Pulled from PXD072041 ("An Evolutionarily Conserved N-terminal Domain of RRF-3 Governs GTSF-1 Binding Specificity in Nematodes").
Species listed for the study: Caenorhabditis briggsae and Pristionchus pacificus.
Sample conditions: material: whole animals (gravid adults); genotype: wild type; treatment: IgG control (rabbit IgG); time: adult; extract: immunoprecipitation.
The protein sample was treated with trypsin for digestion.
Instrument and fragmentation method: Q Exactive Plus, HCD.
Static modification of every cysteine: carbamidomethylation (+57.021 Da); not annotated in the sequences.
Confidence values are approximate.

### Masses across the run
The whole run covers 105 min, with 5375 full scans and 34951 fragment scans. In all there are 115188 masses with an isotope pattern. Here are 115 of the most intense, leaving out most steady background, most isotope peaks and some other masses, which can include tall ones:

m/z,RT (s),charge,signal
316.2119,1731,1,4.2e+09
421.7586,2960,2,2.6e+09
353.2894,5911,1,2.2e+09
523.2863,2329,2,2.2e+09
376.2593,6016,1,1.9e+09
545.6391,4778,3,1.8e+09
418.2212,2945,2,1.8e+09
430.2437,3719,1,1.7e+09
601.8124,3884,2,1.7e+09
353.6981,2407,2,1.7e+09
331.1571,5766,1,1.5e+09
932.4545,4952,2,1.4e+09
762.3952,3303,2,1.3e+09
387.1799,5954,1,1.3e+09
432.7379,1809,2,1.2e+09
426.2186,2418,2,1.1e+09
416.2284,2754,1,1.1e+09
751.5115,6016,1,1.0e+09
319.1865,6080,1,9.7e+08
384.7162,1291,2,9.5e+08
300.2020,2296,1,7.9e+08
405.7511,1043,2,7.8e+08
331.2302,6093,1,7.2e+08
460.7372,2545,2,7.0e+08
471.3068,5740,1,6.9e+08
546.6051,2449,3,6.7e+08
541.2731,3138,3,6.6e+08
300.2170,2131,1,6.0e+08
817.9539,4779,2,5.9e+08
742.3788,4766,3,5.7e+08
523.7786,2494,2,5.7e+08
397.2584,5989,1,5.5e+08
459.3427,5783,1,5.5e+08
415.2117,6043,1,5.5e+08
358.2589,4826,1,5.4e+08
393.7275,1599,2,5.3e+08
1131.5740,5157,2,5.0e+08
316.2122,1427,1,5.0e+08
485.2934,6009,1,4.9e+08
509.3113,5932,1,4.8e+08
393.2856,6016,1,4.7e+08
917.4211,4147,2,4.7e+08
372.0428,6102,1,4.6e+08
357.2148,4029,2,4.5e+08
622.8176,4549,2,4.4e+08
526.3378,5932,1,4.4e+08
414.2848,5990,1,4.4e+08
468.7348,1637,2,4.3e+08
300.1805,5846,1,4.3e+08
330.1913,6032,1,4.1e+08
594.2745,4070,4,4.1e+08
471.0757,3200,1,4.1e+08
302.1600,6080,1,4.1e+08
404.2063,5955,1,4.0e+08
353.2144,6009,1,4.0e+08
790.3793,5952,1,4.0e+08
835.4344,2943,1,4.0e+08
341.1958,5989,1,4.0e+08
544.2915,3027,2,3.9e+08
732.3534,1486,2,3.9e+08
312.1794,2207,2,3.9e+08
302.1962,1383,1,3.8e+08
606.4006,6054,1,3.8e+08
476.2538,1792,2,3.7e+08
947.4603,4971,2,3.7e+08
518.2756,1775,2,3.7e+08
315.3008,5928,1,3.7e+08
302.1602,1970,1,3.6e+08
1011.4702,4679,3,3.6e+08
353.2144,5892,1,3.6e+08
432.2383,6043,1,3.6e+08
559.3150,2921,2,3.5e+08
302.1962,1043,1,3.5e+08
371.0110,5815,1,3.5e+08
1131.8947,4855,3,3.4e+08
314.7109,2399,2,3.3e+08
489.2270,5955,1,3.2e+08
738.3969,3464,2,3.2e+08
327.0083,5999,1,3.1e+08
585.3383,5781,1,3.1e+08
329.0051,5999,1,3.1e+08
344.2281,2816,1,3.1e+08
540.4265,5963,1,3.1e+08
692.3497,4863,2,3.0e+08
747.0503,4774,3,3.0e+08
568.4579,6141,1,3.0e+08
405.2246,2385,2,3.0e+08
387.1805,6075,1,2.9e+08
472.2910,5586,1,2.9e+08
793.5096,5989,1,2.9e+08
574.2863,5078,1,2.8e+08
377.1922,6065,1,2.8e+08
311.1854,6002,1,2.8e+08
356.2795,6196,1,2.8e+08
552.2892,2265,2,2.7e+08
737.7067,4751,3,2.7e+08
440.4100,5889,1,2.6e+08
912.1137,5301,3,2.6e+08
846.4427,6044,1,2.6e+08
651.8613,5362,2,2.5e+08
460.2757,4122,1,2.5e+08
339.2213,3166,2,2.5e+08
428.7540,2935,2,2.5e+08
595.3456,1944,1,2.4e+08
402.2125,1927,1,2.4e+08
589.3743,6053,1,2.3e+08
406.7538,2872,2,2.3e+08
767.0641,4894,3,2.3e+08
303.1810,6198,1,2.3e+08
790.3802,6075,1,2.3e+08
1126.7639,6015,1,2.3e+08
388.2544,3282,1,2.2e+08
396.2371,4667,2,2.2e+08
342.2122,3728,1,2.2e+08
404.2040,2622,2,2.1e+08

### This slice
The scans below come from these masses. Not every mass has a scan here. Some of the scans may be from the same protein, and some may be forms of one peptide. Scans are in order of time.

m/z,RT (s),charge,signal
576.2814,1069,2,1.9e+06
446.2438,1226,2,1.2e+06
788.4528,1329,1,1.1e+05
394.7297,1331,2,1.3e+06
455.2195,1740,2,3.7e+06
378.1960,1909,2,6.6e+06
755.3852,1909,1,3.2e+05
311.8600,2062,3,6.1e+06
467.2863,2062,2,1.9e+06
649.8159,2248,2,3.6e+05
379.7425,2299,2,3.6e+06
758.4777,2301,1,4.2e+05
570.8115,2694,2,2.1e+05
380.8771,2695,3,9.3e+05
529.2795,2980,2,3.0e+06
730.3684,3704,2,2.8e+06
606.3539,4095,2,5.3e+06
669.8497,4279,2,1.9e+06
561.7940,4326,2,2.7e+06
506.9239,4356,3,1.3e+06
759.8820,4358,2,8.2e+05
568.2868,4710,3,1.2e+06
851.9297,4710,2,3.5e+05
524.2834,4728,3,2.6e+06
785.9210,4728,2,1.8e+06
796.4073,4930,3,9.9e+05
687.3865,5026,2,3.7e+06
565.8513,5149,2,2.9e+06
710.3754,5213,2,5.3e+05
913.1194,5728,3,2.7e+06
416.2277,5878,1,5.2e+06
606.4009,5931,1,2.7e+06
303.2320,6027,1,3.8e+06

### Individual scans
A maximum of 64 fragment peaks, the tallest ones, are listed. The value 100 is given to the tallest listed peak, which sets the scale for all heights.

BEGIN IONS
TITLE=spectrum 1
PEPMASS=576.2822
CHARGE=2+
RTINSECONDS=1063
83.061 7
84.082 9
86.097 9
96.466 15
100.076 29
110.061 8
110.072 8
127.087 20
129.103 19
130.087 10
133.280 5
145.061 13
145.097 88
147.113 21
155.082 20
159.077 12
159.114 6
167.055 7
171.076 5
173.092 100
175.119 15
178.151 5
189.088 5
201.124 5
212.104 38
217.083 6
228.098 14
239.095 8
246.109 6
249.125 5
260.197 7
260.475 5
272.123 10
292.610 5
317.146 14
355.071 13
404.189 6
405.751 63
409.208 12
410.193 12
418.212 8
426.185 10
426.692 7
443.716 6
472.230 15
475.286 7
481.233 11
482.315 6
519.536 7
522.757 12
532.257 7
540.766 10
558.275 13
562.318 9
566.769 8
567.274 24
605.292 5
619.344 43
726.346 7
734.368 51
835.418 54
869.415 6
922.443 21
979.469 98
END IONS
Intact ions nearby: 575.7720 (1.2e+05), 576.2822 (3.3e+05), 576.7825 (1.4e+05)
Leading candidate: ATGSTDGSTNLK [confident, 99%]
Matched peaks: {"147.11": "y1 +K", "260.20": "y2 +L", "475.29": "y4 +TN", "562.32": "y5 +S", "619.34": "y6 +G", "734.37": "y7 +D", "835.42": "y8 +T", "418.21": "y8^2+", "922.44": "y9 +S", "979.47": "y10 +G", "540.77": "y11^2+ +T", "173.09": "b2 +AT", "317.15": "b4 +GS", "129.10": "y1-18", "130.09": "y1-17", "409.21": "y8-18^2+", "481.23": "y10-18^2+", "155.08": "b2-18", "212.10": "b3-18", "145.10": "a2", "567.27": "p-18^2+", "145.06": "internal GS", "159.08": "internal TG", "171.08": "internal ST-18", "189.09": "internal ST", "217.08": "internal TD", "228.10": "internal TGS-18", "246.11": "internal TGS", "84.08": "imm(K-17)", "86.10": "imm(L/I)"}

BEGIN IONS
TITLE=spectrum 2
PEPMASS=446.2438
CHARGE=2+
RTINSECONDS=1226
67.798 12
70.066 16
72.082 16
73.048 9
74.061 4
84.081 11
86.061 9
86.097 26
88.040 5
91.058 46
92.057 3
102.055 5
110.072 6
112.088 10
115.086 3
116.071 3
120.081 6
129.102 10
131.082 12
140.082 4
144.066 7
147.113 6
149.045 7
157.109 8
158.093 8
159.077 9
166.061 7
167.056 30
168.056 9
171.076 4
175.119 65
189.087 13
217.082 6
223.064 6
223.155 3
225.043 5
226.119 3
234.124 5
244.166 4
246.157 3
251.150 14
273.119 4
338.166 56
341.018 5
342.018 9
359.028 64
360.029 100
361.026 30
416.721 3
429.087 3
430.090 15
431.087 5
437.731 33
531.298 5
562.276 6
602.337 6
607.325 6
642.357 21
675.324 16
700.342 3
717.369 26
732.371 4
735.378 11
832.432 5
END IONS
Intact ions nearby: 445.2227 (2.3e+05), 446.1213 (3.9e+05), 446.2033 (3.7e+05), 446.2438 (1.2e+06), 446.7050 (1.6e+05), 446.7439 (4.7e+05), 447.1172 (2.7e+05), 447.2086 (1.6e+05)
Leading candidate: RQVFADR [confident, 98%]
Matched peaks: {"175.12": "y1 +R", "607.33": "y5", "735.38": "y6 +Q", "531.30": "b4", "602.34": "b5 +A", "717.37": "b6 +D", "157.11": "y1-18", "158.09": "y1-17", "273.12": "y2-17", "700.34": "b6-17", "437.73": "p-17^2+", "72.08": "imm(V)", "88.04": "imm(D)", "112.09": "imm(R-17)", "120.08": "imm(F)"}

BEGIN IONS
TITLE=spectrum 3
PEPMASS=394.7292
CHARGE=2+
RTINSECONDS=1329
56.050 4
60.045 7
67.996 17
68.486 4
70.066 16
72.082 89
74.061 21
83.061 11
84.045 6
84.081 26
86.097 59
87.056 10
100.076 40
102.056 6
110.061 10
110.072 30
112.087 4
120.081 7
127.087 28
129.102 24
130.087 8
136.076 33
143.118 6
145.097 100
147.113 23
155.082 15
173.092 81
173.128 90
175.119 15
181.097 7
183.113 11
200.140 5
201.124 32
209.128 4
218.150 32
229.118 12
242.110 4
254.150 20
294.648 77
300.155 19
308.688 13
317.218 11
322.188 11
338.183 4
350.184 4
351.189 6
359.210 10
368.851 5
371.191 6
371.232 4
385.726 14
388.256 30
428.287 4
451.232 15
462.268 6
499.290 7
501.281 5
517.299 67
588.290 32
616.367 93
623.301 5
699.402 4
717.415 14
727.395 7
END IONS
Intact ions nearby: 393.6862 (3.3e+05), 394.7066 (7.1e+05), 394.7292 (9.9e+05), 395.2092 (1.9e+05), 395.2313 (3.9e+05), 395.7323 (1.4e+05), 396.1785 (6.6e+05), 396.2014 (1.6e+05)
Leading candidate: ATVEAVAK [confident, 99%]
Matched peaks: {"147.11": "y1 +K", "218.15": "y2 +A", "317.22": "y3 +V", "388.26": "y4 +A", "517.30": "y5 +E", "616.37": "y6 +V", "308.69": "y6^2+", "717.42": "y7 +T", "359.21": "y7^2+", "173.09": "b2 +AT", "129.10": "y1-18", "130.09": "y1-17", "200.14": "y2-18", "201.12": "y2-17", "371.23": "y4-17", "499.29": "y5-18", "699.40": "y7-18", "155.08": "b2-18", "254.15": "b3-18", "145.10": "a2", "385.73": "p-18^2+", "229.12": "internal VE", "300.16": "internal VEA", "371.19": "internal EAVA", "72.08": "imm(V)", "74.06": "imm(T)", "84.05": "imm(E-18)", "84.08": "imm(K-17)", "102.06": "imm(E)"}

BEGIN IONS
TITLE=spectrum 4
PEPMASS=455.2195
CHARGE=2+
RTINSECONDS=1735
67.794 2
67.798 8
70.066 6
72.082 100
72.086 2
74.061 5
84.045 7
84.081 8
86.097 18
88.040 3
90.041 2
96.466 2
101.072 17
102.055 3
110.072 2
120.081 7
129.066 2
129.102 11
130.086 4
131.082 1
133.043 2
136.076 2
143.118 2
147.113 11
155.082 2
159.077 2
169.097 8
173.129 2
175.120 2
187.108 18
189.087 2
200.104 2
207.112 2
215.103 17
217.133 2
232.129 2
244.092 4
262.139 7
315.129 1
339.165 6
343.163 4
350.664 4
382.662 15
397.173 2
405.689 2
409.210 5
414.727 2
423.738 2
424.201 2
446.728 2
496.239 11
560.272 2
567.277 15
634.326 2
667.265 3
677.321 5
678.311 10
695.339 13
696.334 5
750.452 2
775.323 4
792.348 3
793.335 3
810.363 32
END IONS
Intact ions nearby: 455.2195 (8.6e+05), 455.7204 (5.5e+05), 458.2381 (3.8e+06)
Leading candidate: VDQASFDK [confident, 99%]
Matched peaks: {"147.11": "y1 +K", "262.14": "y2 +D", "409.21": "y3 +F", "496.24": "y4 +S", "567.28": "y5 +A", "695.34": "y6 +Q", "810.36": "y7 +D", "405.69": "y7^2+", "215.10": "b2 +VD", "343.16": "b3 +Q", "129.10": "y1-18", "130.09": "y1-17", "677.32": "y6-18", "678.31": "y6-17", "339.17": "y6-18^2+", "792.35": "y7-18", "793.34": "y7-17", "397.17": "b4-17", "187.11": "a2", "131.08": "internal AS-28", "159.08": "internal AS", "200.10": "internal QA", "244.09": "internal DQ", "315.13": "internal DQA", "72.08": "imm(V)", "84.05": "imm(Q-17)", "84.08": "imm(K-17)", "88.04": "imm(D)", "101.07": "imm(Q)", "120.08": "imm(F)"}

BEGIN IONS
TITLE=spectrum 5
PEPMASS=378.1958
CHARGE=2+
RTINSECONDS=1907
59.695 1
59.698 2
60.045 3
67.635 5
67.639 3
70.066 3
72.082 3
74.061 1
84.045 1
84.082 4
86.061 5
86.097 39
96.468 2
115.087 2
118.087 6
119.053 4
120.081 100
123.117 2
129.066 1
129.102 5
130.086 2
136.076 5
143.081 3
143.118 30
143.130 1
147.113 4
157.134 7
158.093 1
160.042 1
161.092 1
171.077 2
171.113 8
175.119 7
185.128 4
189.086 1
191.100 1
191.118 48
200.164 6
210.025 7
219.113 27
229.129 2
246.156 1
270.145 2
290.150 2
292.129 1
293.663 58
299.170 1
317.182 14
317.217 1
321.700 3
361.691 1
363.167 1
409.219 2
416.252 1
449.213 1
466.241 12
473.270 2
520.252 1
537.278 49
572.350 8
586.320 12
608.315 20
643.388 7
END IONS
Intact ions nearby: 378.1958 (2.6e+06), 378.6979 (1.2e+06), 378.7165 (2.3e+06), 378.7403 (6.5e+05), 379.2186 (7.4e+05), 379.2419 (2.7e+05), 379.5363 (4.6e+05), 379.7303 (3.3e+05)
Leading candidate: FAAGYAR [probable, 95%]
Matched peaks: {"175.12": "y1 +R", "246.16": "y2 +A", "409.22": "y3 +Y", "466.24": "y4 +G", "537.28": "y5 +A", "608.32": "y6 +A", "219.11": "b2 +FA", "290.15": "b3 +A", "158.09": "y1-17", "229.13": "y2-17", "449.21": "y4-17", "520.25": "y5-17", "191.12": "a2", "115.09": "internal AA-28", "129.07": "internal AG", "143.08": "internal AA", "292.13": "internal AGY", "363.17": "internal AAGY", "120.08": "imm(F)", "136.08": "imm(Y)"}

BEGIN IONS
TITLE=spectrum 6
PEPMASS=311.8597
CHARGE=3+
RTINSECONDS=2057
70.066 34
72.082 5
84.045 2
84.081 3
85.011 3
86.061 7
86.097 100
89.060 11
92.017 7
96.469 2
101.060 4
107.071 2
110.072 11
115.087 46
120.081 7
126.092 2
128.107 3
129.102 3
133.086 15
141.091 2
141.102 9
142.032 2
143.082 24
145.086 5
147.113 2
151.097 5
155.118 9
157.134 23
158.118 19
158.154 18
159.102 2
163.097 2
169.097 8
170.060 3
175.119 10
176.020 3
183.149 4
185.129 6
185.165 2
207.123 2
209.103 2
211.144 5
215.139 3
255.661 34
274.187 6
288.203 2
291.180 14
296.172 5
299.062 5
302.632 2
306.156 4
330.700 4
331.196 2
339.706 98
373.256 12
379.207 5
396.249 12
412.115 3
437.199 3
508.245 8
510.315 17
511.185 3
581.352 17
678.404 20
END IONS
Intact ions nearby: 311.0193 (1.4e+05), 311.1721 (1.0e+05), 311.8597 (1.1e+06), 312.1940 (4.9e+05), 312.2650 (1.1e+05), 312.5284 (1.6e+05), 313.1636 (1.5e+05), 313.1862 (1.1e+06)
Leading candidate: AALPAHVVR [confident, 99%]
Matched peaks: {"175.12": "y1 +R", "274.19": "y2 +V", "373.26": "y3 +V", "510.32": "y4 +H", "255.66": "y4^2+", "581.35": "y5 +A", "291.18": "y5^2+", "678.40": "y6 +P", "339.71": "y6^2+", "396.25": "y7^2+ +L", "143.08": "b2 +AA", "331.20": "y6-17^2+", "115.09": "a2", "141.10": "internal PA-28", "157.13": "internal AL-28", "169.10": "internal PA", "183.15": "internal LP-28", "185.13": "internal AL", "209.10": "internal AH", "211.14": "internal LP", "306.16": "internal PAH", "70.07": "imm(P)", "72.08": "imm(V)", "86.10": "imm(L/I)", "110.07": "imm(H)"}

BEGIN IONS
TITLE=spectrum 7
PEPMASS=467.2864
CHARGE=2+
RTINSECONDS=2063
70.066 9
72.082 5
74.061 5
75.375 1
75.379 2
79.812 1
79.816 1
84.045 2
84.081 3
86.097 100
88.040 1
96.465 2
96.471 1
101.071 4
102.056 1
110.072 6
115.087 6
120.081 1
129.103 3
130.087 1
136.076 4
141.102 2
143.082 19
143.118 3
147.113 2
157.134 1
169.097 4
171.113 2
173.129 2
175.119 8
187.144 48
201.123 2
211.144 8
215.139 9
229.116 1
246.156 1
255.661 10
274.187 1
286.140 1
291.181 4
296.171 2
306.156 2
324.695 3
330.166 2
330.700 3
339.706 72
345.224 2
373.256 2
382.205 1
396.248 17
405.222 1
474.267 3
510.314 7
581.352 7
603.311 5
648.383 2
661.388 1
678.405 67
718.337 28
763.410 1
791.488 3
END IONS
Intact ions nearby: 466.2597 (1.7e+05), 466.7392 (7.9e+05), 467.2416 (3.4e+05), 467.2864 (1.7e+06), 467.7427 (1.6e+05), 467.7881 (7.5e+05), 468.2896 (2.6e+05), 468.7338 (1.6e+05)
The same neutral mass as scan 6, at another charge and at about the same time. The peaks in common include scan 6's y3, y4, y4^2+, y5, y5^2+, y6, y6^2+ and y7^2+.
Leading candidate: AALPAHVVR [confident, 99%]
Matched peaks: {"175.12": "y1 +R", "274.19": "y2 +V", "373.26": "y3 +V", "510.31": "y4 +H", "255.66": "y4^2+", "581.35": "y5 +A", "291.18": "y5^2+", "678.41": "y6 +P", "339.71": "y6^2+", "791.49": "y7 +L", "396.25": "y7^2+", "143.08": "b2 +AA", "115.09": "a2", "141.10": "internal PA-28", "169.10": "internal PA", "211.14": "internal LP", "306.16": "internal PAH", "405.22": "internal PAHV", "70.07": "imm(P)", "72.08": "imm(V)", "86.10": "imm(L/I)", "110.07": "imm(H)"}
Another precursor seems to contribute: TLDEEVAR [z=2] - b2 215.14, y2 246.16, b3 330.17, y3 345.22, y4 474.27, y5 603.31, y6 718.34

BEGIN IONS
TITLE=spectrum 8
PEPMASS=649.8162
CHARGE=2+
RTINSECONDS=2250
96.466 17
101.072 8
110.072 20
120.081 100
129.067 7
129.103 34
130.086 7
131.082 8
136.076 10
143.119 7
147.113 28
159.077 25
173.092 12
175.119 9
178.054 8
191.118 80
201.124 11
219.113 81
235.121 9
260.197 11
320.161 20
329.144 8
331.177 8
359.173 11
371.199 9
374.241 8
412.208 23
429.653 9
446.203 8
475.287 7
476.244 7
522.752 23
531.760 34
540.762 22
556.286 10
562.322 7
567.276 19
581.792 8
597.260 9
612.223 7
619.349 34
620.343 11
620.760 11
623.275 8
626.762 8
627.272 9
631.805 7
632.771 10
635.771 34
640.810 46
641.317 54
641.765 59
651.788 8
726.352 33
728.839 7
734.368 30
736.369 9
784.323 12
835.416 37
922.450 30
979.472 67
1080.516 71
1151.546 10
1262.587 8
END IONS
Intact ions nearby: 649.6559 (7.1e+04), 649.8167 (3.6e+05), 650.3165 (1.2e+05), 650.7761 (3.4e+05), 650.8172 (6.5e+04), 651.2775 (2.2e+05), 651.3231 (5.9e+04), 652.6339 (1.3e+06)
Against scan 1, the neutral mass is about 147.07 Da heavier. Shared peaks include scan 1's y2, y4, y5, y7, y8, y9, y10 and y11^2+. Shifted by that mass: that scan's b2 to 320.16 (b3 here).
Leading candidate: FATGSTDGSTNLK [confident, 99%]
Matched peaks: {"147.11": "y1 +K", "260.20": "y2 +L", "374.24": "y3 +N", "475.29": "y4 +T", "562.32": "y5 +S", "734.37": "y7 +DG", "835.42": "y8 +T", "922.45": "y9 +S", "979.47": "y10 +G", "1080.52": "y11 +T", "540.76": "y11^2+", "1151.55": "y12 +A", "219.11": "b2 +FA", "320.16": "b3 +T", "129.10": "y1-18", "130.09": "y1-17", "531.76": "y11-18^2+", "567.28": "y12-18^2+", "359.17": "b4-18", "446.20": "b5-18", "191.12": "a2", "640.81": "p-18^2+", "131.08": "internal TG-28", "159.08": "internal TG", "173.09": "internal AT", "120.08": "imm(F)", "641.32": "p-18^2+ 13C"}

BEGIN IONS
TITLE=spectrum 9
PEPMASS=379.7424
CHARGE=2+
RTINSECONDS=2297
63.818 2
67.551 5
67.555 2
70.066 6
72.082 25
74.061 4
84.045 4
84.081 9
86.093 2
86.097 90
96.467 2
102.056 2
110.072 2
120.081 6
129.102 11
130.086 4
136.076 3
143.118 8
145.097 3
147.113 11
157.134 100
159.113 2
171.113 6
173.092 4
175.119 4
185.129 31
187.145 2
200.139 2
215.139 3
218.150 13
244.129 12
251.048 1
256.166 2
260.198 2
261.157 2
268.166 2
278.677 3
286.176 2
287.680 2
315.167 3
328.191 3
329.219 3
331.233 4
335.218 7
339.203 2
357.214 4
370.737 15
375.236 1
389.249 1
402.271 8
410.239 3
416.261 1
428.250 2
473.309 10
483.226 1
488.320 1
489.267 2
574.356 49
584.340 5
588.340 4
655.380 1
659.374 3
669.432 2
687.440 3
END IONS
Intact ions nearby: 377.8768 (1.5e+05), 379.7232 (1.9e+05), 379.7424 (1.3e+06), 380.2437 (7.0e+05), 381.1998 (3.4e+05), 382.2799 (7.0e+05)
Leading candidate: ALTAAIAK [confident, 99%]
Matched peaks: {"147.11": "y1 +K", "218.15": "y2 +A", "331.23": "y3 +I", "402.27": "y4 +A", "473.31": "y5 +A", "574.36": "y6 +T", "287.68": "y6^2+", "687.44": "y7 +L", "185.13": "b2 +AL", "286.18": "b3 +T", "357.21": "b4 +A", "428.25": "b5 +A", "129.10": "y1-18", "130.09": "y1-17", "200.14": "y2-18", "278.68": "y6-18^2+", "669.43": "y7-18", "335.22": "y7-18^2+", "268.17": "b3-18", "339.20": "b4-18", "410.24": "b5-18", "157.13": "a2", "329.22": "a4", "370.74": "p-18^2+", "145.10": "internal TA-28", "173.09": "internal TA", "187.15": "internal LT-28", "215.14": "internal LT", "244.13": "internal TAA", "256.17": "internal AAI", "74.06": "imm(T)", "84.08": "imm(K-17)", "86.10": "imm(L/I)"}

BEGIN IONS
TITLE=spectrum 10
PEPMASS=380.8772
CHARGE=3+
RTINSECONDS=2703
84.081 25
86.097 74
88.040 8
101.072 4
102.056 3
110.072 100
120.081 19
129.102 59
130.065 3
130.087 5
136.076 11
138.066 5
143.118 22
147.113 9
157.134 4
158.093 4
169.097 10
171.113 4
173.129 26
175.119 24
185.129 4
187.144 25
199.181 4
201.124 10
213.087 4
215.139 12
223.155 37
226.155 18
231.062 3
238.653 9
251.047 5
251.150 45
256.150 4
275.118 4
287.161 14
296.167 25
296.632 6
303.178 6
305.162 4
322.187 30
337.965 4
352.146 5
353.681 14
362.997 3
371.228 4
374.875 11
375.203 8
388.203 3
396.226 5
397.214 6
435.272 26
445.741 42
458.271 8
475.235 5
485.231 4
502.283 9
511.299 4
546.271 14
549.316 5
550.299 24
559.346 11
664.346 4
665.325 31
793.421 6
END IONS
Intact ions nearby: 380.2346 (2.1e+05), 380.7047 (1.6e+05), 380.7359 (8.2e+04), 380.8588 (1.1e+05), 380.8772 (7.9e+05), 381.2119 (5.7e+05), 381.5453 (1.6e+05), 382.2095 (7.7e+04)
Leading candidate: HLPKDDLFR [confident, 99%]
Matched peaks: {"175.12": "y1 +R", "322.19": "y2 +F", "435.27": "y3 +L", "550.30": "y4 +D", "665.33": "y5 +D", "793.42": "y6 +K", "397.21": "y6^2+", "445.74": "y7^2+ +P", "502.28": "y8^2+ +L", "251.15": "b2 +HL", "238.65": "b4^2+ +PK", "296.17": "b5^2+ +D", "353.68": "b6^2+ +D", "158.09": "y1-17", "305.16": "y2-17", "287.16": "b5-18^2+", "223.16": "a2", "374.88": "p-18^3+", "375.20": "p-17^3+", "226.16": "internal PK", "231.06": "internal DD", "84.08": "imm(K-17)", "86.10": "imm(L/I)", "88.04": "imm(D)", "110.07": "imm(H)", "120.08": "imm(F)"}

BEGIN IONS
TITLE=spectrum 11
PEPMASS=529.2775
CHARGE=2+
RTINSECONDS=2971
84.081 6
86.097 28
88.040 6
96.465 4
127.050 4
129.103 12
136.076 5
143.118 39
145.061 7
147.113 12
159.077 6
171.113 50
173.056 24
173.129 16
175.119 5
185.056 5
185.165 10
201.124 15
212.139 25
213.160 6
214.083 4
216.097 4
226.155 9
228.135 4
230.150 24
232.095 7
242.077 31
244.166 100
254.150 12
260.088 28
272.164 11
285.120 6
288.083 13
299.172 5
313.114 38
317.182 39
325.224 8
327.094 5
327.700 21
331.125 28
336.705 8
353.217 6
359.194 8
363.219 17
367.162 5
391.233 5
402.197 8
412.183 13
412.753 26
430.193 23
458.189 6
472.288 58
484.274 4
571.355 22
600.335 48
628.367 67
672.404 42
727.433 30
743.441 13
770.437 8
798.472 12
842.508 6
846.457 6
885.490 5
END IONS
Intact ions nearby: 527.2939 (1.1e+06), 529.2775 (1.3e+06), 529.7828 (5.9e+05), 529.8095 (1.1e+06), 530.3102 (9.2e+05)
Leading candidate: DGSAVGVIDPK [probable, 90%]
Matched peaks: {"147.11": "y1 +K", "244.17": "y2 +P", "359.19": "y3 +D", "628.37": "y6 +GVI", "727.43": "y7 +V", "798.47": "y8 +A", "173.06": "b2 +DG", "260.09": "b3 +S", "331.13": "b4 +A", "430.19": "b5 +V", "129.10": "y1-18", "226.16": "y2-18", "242.08": "b3-18", "313.11": "b4-18", "412.18": "b5-18", "88.04": "a1", "145.06": "a2", "232.10": "a3", "402.20": "a5", "143.12": "internal AV-28", "159.08": "internal SA", "171.11": "internal AV", "185.17": "internal VI-28", "213.16": "internal VI", "216.10": "internal GSA", "228.14": "internal AVG", "84.08": "imm(K-17)", "86.10": "imm(L/I)"}

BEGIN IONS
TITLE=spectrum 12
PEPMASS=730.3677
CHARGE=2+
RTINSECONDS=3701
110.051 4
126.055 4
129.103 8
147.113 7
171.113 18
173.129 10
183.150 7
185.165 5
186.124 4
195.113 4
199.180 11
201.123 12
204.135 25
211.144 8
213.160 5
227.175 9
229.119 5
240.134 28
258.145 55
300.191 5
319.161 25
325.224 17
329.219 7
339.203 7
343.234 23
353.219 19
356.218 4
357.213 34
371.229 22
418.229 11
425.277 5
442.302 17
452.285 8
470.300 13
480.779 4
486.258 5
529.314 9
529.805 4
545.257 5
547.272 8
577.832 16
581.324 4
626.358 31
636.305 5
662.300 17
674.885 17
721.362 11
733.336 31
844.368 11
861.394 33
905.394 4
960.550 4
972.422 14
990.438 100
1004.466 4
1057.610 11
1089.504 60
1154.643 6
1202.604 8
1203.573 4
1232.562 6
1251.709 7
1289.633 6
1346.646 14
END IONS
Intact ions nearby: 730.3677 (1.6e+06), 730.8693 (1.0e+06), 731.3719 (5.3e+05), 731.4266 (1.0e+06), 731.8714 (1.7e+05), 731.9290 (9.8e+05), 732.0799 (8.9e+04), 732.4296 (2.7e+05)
Leading candidate: IGSLVEQADEVDGK [confident, 99%]
Matched peaks: {"147.11": "y1 +K", "204.14": "y2 +G", "319.16": "y3 +D", "418.23": "y4 +V", "547.27": "y5 +E", "662.30": "y6 +D", "733.34": "y7 +A", "861.39": "y8 +Q", "990.44": "y9 +E", "1089.50": "y10 +V", "545.26": "y10^2+", "1289.63": "y12 +SL", "1346.65": "y13 +G", "171.11": "b2 +IG", "258.15": "b3 +S", "371.23": "b4 +L", "470.30": "b5 +V", "129.10": "y1-18", "186.12": "y2-18", "844.37": "y8-17", "972.42": "y9-18", "636.31": "y12-18^2+", "240.13": "b3-18", "353.22": "b4-18", "452.29": "b5-18", "581.32": "b6-18", "343.23": "a4", "442.30": "a5", "721.36": "p-18^2+", "173.13": "internal SL-28", "185.17": "internal LV-28", "201.12": "internal SL", "213.16": "internal LV", "229.12": "internal VE", "300.19": "internal SLV", "357.21": "internal GSLV"}

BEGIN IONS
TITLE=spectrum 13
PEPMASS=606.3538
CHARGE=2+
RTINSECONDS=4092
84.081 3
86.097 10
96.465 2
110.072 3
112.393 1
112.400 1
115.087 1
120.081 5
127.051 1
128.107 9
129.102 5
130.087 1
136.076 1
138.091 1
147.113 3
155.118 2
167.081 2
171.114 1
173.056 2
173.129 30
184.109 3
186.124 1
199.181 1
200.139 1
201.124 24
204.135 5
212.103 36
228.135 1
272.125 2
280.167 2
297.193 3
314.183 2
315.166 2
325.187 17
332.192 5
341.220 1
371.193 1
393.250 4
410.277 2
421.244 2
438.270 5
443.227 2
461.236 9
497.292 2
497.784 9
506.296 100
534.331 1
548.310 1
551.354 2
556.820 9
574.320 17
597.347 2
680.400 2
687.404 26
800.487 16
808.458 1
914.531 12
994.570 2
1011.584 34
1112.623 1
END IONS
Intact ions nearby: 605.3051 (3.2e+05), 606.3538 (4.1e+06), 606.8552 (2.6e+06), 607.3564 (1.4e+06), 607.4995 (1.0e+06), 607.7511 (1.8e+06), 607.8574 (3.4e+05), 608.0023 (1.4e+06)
Leading candidate: VTPNILLEQGK [confident, 99%]
Matched peaks: {"147.11": "y1 +K", "204.14": "y2 +G", "332.19": "y3 +Q", "461.24": "y4 +E", "574.32": "y5 +L", "687.40": "y6 +L", "800.49": "y7 +I", "914.53": "y8 +N", "1011.58": "y9 +P", "506.30": "y9^2+", "1112.62": "y10 +T", "556.82": "y10^2+", "201.12": "b2 +VT", "129.10": "y1-18", "130.09": "y1-17", "186.12": "y2-18", "314.18": "y3-18", "315.17": "y3-17", "443.23": "y4-18", "497.29": "y9-18^2+", "497.78": "y9-17^2+", "548.31": "y10-17^2+", "280.17": "b3-18", "173.13": "a2", "597.35": "p-18^2+", "184.11": "internal PN-28", "200.14": "internal NI-28", "212.10": "internal PN", "228.14": "internal NI", "325.19": "internal PNI", "341.22": "internal NIL", "371.19": "internal LEQ", "438.27": "internal PNIL", "551.35": "internal PNILL", "680.40": "internal PNILLE", "84.08": "imm(K-17)", "86.10": "imm(L/I)"}

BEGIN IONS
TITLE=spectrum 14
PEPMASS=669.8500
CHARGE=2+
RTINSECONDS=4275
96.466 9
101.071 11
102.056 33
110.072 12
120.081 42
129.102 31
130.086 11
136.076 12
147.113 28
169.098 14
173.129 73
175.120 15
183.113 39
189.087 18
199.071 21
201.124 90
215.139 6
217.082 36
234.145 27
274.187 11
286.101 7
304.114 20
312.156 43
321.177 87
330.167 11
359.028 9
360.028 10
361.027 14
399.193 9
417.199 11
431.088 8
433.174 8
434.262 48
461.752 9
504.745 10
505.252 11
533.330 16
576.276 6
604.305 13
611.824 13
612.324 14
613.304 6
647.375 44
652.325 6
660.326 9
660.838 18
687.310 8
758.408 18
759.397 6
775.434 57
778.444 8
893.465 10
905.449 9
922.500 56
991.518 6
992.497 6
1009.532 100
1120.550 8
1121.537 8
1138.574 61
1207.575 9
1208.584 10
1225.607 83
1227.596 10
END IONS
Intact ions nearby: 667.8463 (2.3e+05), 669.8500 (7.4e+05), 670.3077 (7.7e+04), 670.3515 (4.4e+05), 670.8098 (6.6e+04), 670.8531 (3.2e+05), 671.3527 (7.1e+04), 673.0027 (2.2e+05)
Leading candidate: ISESFQNVLSSK [confident, 99%]
Matched peaks: {"147.11": "y1 +K", "234.15": "y2 +S", "321.18": "y3 +S", "434.26": "y4 +L", "533.33": "y5 +V", "647.38": "y6 +N", "775.43": "y7 +Q", "922.50": "y8 +F", "461.75": "y8^2+", "1009.53": "y9 +S", "1138.57": "y10 +E", "1225.61": "y11 +S", "613.30": "y11^2+", "201.12": "b2 +IS", "330.17": "b3 +E", "417.20": "b4 +S", "129.10": "y1-18", "130.09": "y1-17", "758.41": "y7-17", "991.52": "y9-18", "992.50": "y9-17", "1208.58": "y11-17", "604.31": "y11-18^2+", "183.11": "b2-18", "312.16": "b3-18", "399.19": "b4-18", "173.13": "a2", "189.09": "internal SE-28", "199.07": "internal SE-18", "217.08": "internal SE", "286.10": "internal SES-18", "304.11": "internal SES", "101.07": "imm(Q)", "102.06": "imm(E)", "120.08": "imm(F)"}

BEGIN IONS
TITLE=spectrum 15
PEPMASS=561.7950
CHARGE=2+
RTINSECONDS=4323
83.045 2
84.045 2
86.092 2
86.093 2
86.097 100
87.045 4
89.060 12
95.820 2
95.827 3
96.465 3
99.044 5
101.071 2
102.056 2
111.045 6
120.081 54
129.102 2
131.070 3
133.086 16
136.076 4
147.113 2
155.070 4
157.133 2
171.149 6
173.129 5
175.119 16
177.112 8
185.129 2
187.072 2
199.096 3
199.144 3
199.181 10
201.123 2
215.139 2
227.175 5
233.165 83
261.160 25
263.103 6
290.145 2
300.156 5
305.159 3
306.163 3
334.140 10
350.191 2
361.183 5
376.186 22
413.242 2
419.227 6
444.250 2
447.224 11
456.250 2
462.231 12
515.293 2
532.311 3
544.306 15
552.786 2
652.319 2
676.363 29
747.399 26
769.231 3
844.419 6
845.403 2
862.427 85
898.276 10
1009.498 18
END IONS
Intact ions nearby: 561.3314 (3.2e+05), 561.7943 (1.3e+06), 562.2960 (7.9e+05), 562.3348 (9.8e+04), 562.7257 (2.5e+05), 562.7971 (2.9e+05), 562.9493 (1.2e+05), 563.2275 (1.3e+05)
Leading candidate: LFDALTTADR [confident, 99%]
Matched peaks: {"175.12": "y1 +R", "290.15": "y2 +D", "361.18": "y3 +A", "462.23": "y4 +T", "676.36": "y6 +LT", "747.40": "y7 +A", "862.43": "y8 +D", "1009.50": "y9 +F", "261.16": "b2 +LF", "376.19": "b3 +D", "447.22": "b4 +A", "844.42": "y8-18", "845.40": "y8-17", "233.17": "a2", "419.23": "a4", "552.79": "p-18^2+", "157.13": "internal AL-28", "185.13": "internal AL", "187.07": "internal DA", "215.14": "internal LT", "263.10": "internal FD", "300.16": "internal DAL", "334.14": "internal FDA", "86.10": "imm(L/I)", "120.08": "imm(F)"}

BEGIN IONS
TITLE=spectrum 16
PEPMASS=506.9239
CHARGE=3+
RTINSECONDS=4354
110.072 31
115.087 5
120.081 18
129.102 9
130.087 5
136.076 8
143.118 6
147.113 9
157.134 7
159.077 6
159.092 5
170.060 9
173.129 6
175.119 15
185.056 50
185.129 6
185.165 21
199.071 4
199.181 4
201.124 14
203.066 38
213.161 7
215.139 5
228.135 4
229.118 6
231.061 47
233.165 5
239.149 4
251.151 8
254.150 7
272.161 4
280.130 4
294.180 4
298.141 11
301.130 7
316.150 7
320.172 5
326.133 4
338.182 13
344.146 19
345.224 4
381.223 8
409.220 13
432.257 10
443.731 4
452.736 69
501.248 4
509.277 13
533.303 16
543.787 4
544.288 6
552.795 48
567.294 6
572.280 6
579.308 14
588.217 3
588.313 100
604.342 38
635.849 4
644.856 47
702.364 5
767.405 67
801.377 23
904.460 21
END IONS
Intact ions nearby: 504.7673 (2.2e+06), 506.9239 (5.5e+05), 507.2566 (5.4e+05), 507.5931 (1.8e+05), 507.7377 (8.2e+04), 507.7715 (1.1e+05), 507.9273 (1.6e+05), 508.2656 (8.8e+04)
Leading candidate: DDLASLHYATSGLR [confident, 99%]
Matched peaks: {"175.12": "y1 +R", "345.22": "y3 +GL", "432.26": "y4 +S", "533.30": "y5 +T", "604.34": "y6 +A", "767.41": "y7 +Y", "904.46": "y8 +H", "452.74": "y8^2+", "509.28": "y9^2+ +L", "552.80": "y10^2+ +S", "588.31": "y11^2+ +A", "644.86": "y12^2+ +L", "702.36": "y13^2+ +D", "231.06": "b2 +DD", "344.15": "b3 +L", "443.73": "y8-18^2+", "543.79": "y10-18^2+", "579.31": "y11-18^2+", "635.85": "y12-18^2+", "326.13": "b3-18", "203.07": "a2", "316.15": "a3", "501.25": "p-17^3+", "157.13": "internal LA-28", "159.08": "internal AS", "173.13": "internal SL-28", "185.13": "internal LA", "201.12": "internal SL", "229.12": "internal DL", "251.15": "internal LH", "254.15": "internal LAS-18", "272.16": "internal LAS", "301.13": "internal HY", "320.17": "internal SLH-18", "338.18": "internal SLH", "409.22": "internal ASLH", "110.07": "imm(H)", "136.08": "imm(Y)"}

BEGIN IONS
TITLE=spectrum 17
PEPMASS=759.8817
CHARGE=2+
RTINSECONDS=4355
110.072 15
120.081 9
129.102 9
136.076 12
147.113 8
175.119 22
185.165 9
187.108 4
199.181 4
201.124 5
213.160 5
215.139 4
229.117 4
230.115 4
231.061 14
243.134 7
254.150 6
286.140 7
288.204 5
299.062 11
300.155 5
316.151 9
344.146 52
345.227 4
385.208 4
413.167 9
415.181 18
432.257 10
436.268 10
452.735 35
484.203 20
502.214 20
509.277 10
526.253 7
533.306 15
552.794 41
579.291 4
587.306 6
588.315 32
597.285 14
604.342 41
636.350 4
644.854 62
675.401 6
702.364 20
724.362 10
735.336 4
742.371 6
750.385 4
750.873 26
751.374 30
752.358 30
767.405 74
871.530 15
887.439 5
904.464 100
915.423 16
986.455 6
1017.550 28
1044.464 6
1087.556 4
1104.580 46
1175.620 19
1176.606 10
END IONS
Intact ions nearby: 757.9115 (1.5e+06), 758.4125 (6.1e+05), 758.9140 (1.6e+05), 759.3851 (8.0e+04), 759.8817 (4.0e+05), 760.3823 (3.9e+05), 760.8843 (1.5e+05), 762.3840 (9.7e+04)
The same neutral mass as scan 16, at another charge and at about the same time. Recurring here: that scan's y7, y8, y8^2+, y9^2+, y10^2+, y11^2+, y12^2+ and y13^2+.
Leading candidate: DDLASLHYATSGLR [confident, 99%]
Matched peaks: {"175.12": "y1 +R", "288.20": "y2 +L", "345.23": "y3 +G", "432.26": "y4 +S", "533.31": "y5 +T", "604.34": "y6 +A", "767.41": "y7 +Y", "904.46": "y8 +H", "452.74": "y8^2+", "1017.55": "y9 +L", "509.28": "y9^2+", "1104.58": "y10 +S", "552.79": "y10^2+", "1175.62": "y11 +A", "588.32": "y11^2+", "644.85": "y12^2+ +L", "702.36": "y13^2+ +D", "231.06": "b2 +DD", "344.15": "b3 +L", "415.18": "b4 +A", "502.21": "b5 +S", "752.36": "b7 +LH", "915.42": "b8 +Y", "986.46": "b9 +A", "750.39": "y7-17", "887.44": "y8-17", "1087.56": "y10-17", "484.20": "b5-18", "597.29": "b6-18", "316.15": "a3", "724.36": "a7", "750.87": "p-18^2+", "751.37": "p-17^2+", "201.12": "internal SL", "229.12": "internal DL", "300.16": "internal DLA", "110.07": "imm(H)", "136.08": "imm(Y)"}

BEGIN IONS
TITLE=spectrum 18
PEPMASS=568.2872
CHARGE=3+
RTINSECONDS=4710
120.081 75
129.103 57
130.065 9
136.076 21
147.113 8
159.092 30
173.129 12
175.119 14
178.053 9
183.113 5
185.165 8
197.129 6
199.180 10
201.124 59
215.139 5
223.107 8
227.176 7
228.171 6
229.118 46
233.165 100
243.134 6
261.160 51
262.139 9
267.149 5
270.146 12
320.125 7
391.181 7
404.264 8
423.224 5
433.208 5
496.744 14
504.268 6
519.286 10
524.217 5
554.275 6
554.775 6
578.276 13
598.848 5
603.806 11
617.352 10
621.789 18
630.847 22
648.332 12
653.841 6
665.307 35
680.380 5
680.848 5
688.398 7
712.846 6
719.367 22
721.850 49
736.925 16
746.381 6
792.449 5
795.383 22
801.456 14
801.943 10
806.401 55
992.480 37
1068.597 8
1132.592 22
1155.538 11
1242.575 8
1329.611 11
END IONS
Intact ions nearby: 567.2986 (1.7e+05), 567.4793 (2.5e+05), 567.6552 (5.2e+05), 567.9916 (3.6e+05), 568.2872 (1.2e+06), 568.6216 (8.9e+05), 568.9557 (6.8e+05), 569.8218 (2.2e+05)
Leading candidate: IFLSSYWSAEDTKR [confident, 99%]
Matched peaks: {"175.12": "y1 +R", "404.26": "y3 +TK", "519.29": "y4 +D", "648.33": "y5 +E", "719.37": "y6 +A", "806.40": "y7 +S", "992.48": "y8 +W", "496.74": "y8^2+", "1155.54": "y9 +Y", "578.28": "y9^2+", "1242.58": "y10 +S", "621.79": "y10^2+", "1329.61": "y11 +S", "665.31": "y11^2+", "721.85": "y12^2+ +L", "795.38": "y13^2+ +F", "261.16": "b2 +IF", "712.85": "y12-18^2+", "233.17": "a2", "173.13": "internal LS-28", "183.11": "internal LS-18", "201.12": "internal LS", "524.22": "internal SSYW", "120.08": "imm(F)", "136.08": "imm(Y)", "159.09": "imm(W)"}

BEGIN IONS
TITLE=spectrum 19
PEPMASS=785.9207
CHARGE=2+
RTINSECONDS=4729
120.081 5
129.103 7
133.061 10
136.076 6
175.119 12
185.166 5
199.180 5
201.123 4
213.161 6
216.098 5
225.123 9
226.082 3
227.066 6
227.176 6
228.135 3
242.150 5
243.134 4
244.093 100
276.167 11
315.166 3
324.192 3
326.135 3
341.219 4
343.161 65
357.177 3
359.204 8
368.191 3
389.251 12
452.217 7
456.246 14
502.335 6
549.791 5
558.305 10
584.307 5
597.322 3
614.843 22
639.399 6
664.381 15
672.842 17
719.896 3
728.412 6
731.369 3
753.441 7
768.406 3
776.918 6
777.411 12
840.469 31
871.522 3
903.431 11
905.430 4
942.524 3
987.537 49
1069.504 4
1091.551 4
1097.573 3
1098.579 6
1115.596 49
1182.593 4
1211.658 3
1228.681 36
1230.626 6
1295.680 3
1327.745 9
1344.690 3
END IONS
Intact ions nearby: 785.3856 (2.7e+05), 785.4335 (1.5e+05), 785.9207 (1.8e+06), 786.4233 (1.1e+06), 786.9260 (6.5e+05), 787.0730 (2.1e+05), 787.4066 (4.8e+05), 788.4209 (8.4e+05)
Leading candidate: DQVLQFSNHLLTR [confident, 99%]
Matched peaks: {"175.12": "y1 +R", "276.17": "y2 +T", "389.25": "y3 +L", "502.34": "y4 +L", "639.40": "y5 +H", "753.44": "y6 +N", "840.47": "y7 +S", "987.54": "y8 +F", "1115.60": "y9 +Q", "558.31": "y9^2+", "1228.68": "y10 +L", "614.84": "y10^2+", "1327.75": "y11 +V", "664.38": "y11^2+", "728.41": "y12^2+ +Q", "244.09": "b2 +DQ", "343.16": "b3 +V", "456.25": "b4 +L", "584.31": "b5 +Q", "731.37": "b6 +F", "1069.50": "b9 +SNH", "1182.59": "b10 +L", "1295.68": "b11 +L", "1098.58": "y9-17", "549.79": "y9-17^2+", "1211.66": "y10-17", "719.90": "y12-17^2+", "226.08": "b2-18", "227.07": "b2-17", "326.14": "b3-17", "216.10": "a2", "315.17": "a3", "776.92": "p-18^2+", "777.41": "p-17^2+", "185.17": "internal VL-28", "199.18": "internal LL-28", "213.16": "internal VL", "227.18": "internal LL", "228.14": "internal QV", "242.15": "internal LQ", "341.22": "internal QVL", "120.08": "imm(F)"}

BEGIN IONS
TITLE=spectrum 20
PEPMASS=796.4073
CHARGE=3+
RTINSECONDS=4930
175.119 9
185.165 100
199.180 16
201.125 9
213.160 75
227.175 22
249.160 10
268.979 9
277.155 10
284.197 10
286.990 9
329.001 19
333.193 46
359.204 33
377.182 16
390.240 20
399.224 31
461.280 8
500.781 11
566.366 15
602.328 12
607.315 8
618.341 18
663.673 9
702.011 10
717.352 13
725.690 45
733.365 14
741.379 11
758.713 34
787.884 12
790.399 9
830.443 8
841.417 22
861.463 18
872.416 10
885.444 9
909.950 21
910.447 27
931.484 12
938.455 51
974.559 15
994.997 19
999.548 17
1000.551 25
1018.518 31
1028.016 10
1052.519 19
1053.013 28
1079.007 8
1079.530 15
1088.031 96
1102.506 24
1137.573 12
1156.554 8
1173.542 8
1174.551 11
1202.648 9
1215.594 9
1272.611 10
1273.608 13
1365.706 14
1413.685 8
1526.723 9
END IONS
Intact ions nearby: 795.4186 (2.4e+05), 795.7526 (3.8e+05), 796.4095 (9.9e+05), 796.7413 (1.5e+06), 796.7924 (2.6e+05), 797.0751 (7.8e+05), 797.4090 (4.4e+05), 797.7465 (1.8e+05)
Leading candidate: IVADIGHGYTEEQLKDWVWK [confident, 99%]
Matched peaks: {"333.19": "y2 +WK", "618.34": "y4 +WV", "733.37": "y5 +D", "861.46": "y6 +K", "841.42": "y13^2+", "909.95": "y14^2+ +H", "938.46": "y15^2+ +G", "995.00": "y16^2+ +I", "1052.52": "y17^2+ +D", "702.01": "y17^3+", "1088.03": "y18^2+ +A", "725.69": "y18^3+", "1137.57": "y19^2+ +V", "758.71": "y19^3+", "213.16": "b2 +IV", "284.20": "b3 +A", "399.22": "b4 +D", "1156.55": "b11", "885.44": "b16^2+", "1028.02": "b18^2+ +WV", "185.17": "a2", "790.40": "p-18^3+", "910.45": "y14^2+ 13C", "1053.01": "y17^2+ 13C"}

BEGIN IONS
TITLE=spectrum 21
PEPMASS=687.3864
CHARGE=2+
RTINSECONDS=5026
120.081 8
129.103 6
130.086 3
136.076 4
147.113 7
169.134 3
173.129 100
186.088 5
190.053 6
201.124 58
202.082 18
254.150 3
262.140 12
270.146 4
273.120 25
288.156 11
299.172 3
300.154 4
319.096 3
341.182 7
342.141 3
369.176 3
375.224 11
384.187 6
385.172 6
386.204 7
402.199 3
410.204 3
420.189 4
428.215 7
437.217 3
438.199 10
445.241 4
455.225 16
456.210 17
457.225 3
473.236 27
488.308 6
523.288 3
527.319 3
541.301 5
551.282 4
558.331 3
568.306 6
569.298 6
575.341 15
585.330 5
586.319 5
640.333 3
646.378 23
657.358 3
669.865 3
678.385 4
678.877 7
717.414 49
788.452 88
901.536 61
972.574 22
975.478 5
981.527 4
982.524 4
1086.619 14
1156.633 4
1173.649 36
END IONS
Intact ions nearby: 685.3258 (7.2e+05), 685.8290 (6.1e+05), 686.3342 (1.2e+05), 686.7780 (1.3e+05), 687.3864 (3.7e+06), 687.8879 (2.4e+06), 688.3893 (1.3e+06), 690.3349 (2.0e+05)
Leading candidate: SLSNALAAASLLDK [confident, 99%]
Matched peaks: {"147.11": "y1 +K", "262.14": "y2 +D", "375.22": "y3 +L", "488.31": "y4 +L", "575.34": "y5 +S", "646.38": "y6 +A", "717.41": "y7 +A", "788.45": "y8 +A", "901.54": "y9 +L", "972.57": "y10 +A", "1086.62": "y11 +N", "1173.65": "y12 +S", "201.12": "b2 +SL", "288.16": "b3 +S", "402.20": "b4 +N", "473.24": "b5 +A", "586.32": "b6 +L", "657.36": "b7 +A", "129.10": "y1-18", "130.09": "y1-17", "270.15": "b3-18", "384.19": "b4-18", "385.17": "b4-17", "455.23": "b5-18", "456.21": "b5-17", "568.31": "b6-18", "569.30": "b6-17", "640.33": "b7-17", "982.52": "b11-17", "173.13": "a2", "445.24": "a5", "678.39": "p-18^2+", "678.88": "p-17^2+", "186.09": "internal NA", "202.08": "internal SN", "273.12": "internal SNA", "299.17": "internal NAL", "386.20": "internal LSNA"}

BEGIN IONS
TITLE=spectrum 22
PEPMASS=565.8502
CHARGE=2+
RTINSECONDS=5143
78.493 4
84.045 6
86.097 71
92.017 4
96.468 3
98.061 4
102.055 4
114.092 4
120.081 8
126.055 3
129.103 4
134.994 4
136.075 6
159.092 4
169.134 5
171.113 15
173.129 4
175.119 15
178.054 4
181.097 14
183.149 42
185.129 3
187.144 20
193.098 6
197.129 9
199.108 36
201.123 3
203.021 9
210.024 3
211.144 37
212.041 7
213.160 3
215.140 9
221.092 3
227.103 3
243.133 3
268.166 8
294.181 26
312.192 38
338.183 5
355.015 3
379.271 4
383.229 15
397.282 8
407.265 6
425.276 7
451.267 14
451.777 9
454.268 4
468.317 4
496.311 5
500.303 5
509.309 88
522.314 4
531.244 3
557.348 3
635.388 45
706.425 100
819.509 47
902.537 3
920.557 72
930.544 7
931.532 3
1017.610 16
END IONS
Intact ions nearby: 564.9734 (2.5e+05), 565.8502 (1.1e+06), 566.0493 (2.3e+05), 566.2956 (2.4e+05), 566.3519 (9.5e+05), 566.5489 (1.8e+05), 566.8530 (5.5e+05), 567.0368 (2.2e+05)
Leading candidate: LPTIAAIIYR [confident, 99%]
Matched peaks: {"175.12": "y1 +R", "338.18": "y2 +Y", "451.27": "y3 +I", "635.39": "y5 +AI", "706.43": "y6 +A", "819.51": "y7 +I", "920.56": "y8 +T", "1017.61": "y9 +P", "509.31": "y9^2+", "211.14": "b2 +LP", "312.19": "b3 +T", "425.28": "b4 +I", "496.31": "b5 +A", "451.78": "y8-18^2+", "500.30": "y9-18^2+", "294.18": "b3-18", "407.27": "b4-18", "183.15": "a2", "397.28": "a4", "468.32": "a5", "171.11": "internal PT-28", "181.10": "internal PT-18", "185.13": "internal IA", "187.14": "internal TI-28", "197.13": "internal TI-18", "199.11": "internal PT", "215.14": "internal TI", "383.23": "internal PTIA", "454.27": "internal PTIAA", "86.10": "imm(L/I)", "136.08": "imm(Y)"}

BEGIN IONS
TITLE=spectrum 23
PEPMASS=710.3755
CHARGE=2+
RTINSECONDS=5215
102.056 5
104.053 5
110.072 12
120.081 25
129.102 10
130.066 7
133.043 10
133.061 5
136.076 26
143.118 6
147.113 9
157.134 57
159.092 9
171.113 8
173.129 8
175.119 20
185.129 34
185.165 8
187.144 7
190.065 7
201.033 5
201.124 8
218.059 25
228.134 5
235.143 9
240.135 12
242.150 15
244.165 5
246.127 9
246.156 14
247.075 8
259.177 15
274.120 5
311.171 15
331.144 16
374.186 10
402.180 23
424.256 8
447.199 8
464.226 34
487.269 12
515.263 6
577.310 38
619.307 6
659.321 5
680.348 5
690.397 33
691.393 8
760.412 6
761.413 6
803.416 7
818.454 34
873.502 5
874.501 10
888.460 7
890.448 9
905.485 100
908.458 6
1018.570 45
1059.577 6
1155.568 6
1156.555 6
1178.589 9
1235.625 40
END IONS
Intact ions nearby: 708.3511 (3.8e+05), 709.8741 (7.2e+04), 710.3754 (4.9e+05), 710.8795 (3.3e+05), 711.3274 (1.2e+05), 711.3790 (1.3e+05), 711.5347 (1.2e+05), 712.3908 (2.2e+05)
Leading candidate: ALGCLSQLIW(+31.99)AR [probable, 90%]
Matched peaks: {"175.12": "y1 +R", "246.16": "y2 +A", "464.23": "y3 +W(+31.99)", "577.31": "y4 +I", "690.40": "y5 +L", "818.45": "y6 +Q", "905.49": "y7 +S", "1018.57": "y8 +L", "1235.63": "y10 +GC", "185.13": "b2 +AL", "242.15": "b3 +G", "402.18": "b4 +C", "515.26": "b5 +L", "447.20": "y3-17", "888.46": "y7-17", "157.13": "a2", "374.19": "a4", "487.27": "a5", "143.12": "internal LG-28", "171.11": "internal LG", "173.13": "internal LS-28", "190.07": "internal GC-28", "201.12": "internal LS", "218.06": "internal GC", "246.13": "internal CL-28", "274.12": "internal CL", "331.14": "internal LGC", "133.04": "imm(C(cam))", "159.09": "imm(W)"}

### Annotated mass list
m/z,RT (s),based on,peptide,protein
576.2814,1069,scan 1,ATGSTDGSTNLK,Citrate synthase (A0A454XLK2)
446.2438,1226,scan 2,RQVFADR,"39S ribosomal protein L28, mitochondrial (A0A2A6D0H0)"
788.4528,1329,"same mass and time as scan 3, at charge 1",ATVEAVAK,"39S ribosomal protein L28, mitochondrial (A0A2A6D0H0)"
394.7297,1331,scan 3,ATVEAVAK,"39S ribosomal protein L28, mitochondrial (A0A2A6D0H0)"
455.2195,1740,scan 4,VDQASFDK,"39S ribosomal protein L28, mitochondrial (A0A2A6D0H0)"
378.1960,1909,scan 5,FAAGYAR,Citrate synthase (A0A454XLK2)
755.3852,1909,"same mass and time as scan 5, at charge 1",FAAGYAR,Citrate synthase (A0A454XLK2)
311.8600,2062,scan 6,AALPAHVVR,Citrate synthase (A0A454XLK2)
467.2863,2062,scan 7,AALPAHVVR,Citrate synthase (A0A454XLK2)
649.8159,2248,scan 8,FATGSTDGSTNLK,Citrate synthase (A0A454XLK2)
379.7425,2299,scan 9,ALTAAIAK,"39S ribosomal protein L28, mitochondrial (A0A2A6D0H0)"
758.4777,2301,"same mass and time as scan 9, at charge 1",ALTAAIAK,"39S ribosomal protein L28, mitochondrial (A0A2A6D0H0)"
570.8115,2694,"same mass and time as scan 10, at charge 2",HLPKDDLFR,Citrate synthase (A0A454XLK2)
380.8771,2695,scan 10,HLPKDDLFR,Citrate synthase (A0A454XLK2)
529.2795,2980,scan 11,DGSAVGVIDPK,Citrate synthase (A0A454XLK2)
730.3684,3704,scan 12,IGSLVEQADEVDGK,"39S ribosomal protein L28, mitochondrial (A0A2A6D0H0)"
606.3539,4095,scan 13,VTPNILLEQGK,Citrate synthase (A0A454XLK2)
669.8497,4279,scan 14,ISESFQNVLSSK,"39S ribosomal protein L28, mitochondrial (A0A2A6D0H0)"
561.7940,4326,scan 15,LFDALTTADR,"39S ribosomal protein L28, mitochondrial (A0A2A6D0H0)"
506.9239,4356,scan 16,DDLASLHYATSGLR,"39S ribosomal protein L28, mitochondrial (A0A2A6D0H0)"
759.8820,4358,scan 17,DDLASLHYATSGLR,"39S ribosomal protein L28, mitochondrial (A0A2A6D0H0)"
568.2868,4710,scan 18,IFLSSYWSAEDTKR,"39S ribosomal protein L28, mitochondrial (A0A2A6D0H0)"
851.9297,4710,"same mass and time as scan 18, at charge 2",IFLSSYWSAEDTKR,"39S ribosomal protein L28, mitochondrial (A0A2A6D0H0)"
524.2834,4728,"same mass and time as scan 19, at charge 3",DQVLQFSNHLLTR,"39S ribosomal protein L28, mitochondrial (A0A2A6D0H0)"
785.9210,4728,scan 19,DQVLQFSNHLLTR,"39S ribosomal protein L28, mitochondrial (A0A2A6D0H0)"
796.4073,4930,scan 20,IVADIGHGYTEEQLKDWVWK,Citrate synthase (A0A454XLK2)
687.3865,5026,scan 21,SLSNALAAASLLDK,"39S ribosomal protein L28, mitochondrial (A0A2A6D0H0)"
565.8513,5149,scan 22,LPTIAAIIYR,Citrate synthase (A0A454XLK2)
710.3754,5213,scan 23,ALGCLSQLIW(+31.99)AR,Citrate synthase (A0A454XLK2)
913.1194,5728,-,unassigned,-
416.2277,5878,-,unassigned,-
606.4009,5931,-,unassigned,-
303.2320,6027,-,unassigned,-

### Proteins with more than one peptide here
- Scans 1, 5, 6, 7, 8, 10, 11, 13, 20, 22 and 23: 10 peptides of Citrate synthase (WBGene00092000, A0A454XLK2, Pristionchus pacificus). These scans cover residues 24-36, 147-155, 183-189, 211-220, 225-235, 317-336, 369-377, 385-395 and 431-442 of its 470 residues.
- Scans 2, 3, 4, 9, 12, 14, 15, 16, 17, 18, 19 and 21: 11 peptides of 39S ribosomal protein L28, mitochondrial (WBGene00106943, A0A2A6D0H0, Pristionchus pacificus). These scans cover residues 19-58, 109-116, 125-134, 139-154, 160-173, 183-196 and 230-249 of its 1511 residues.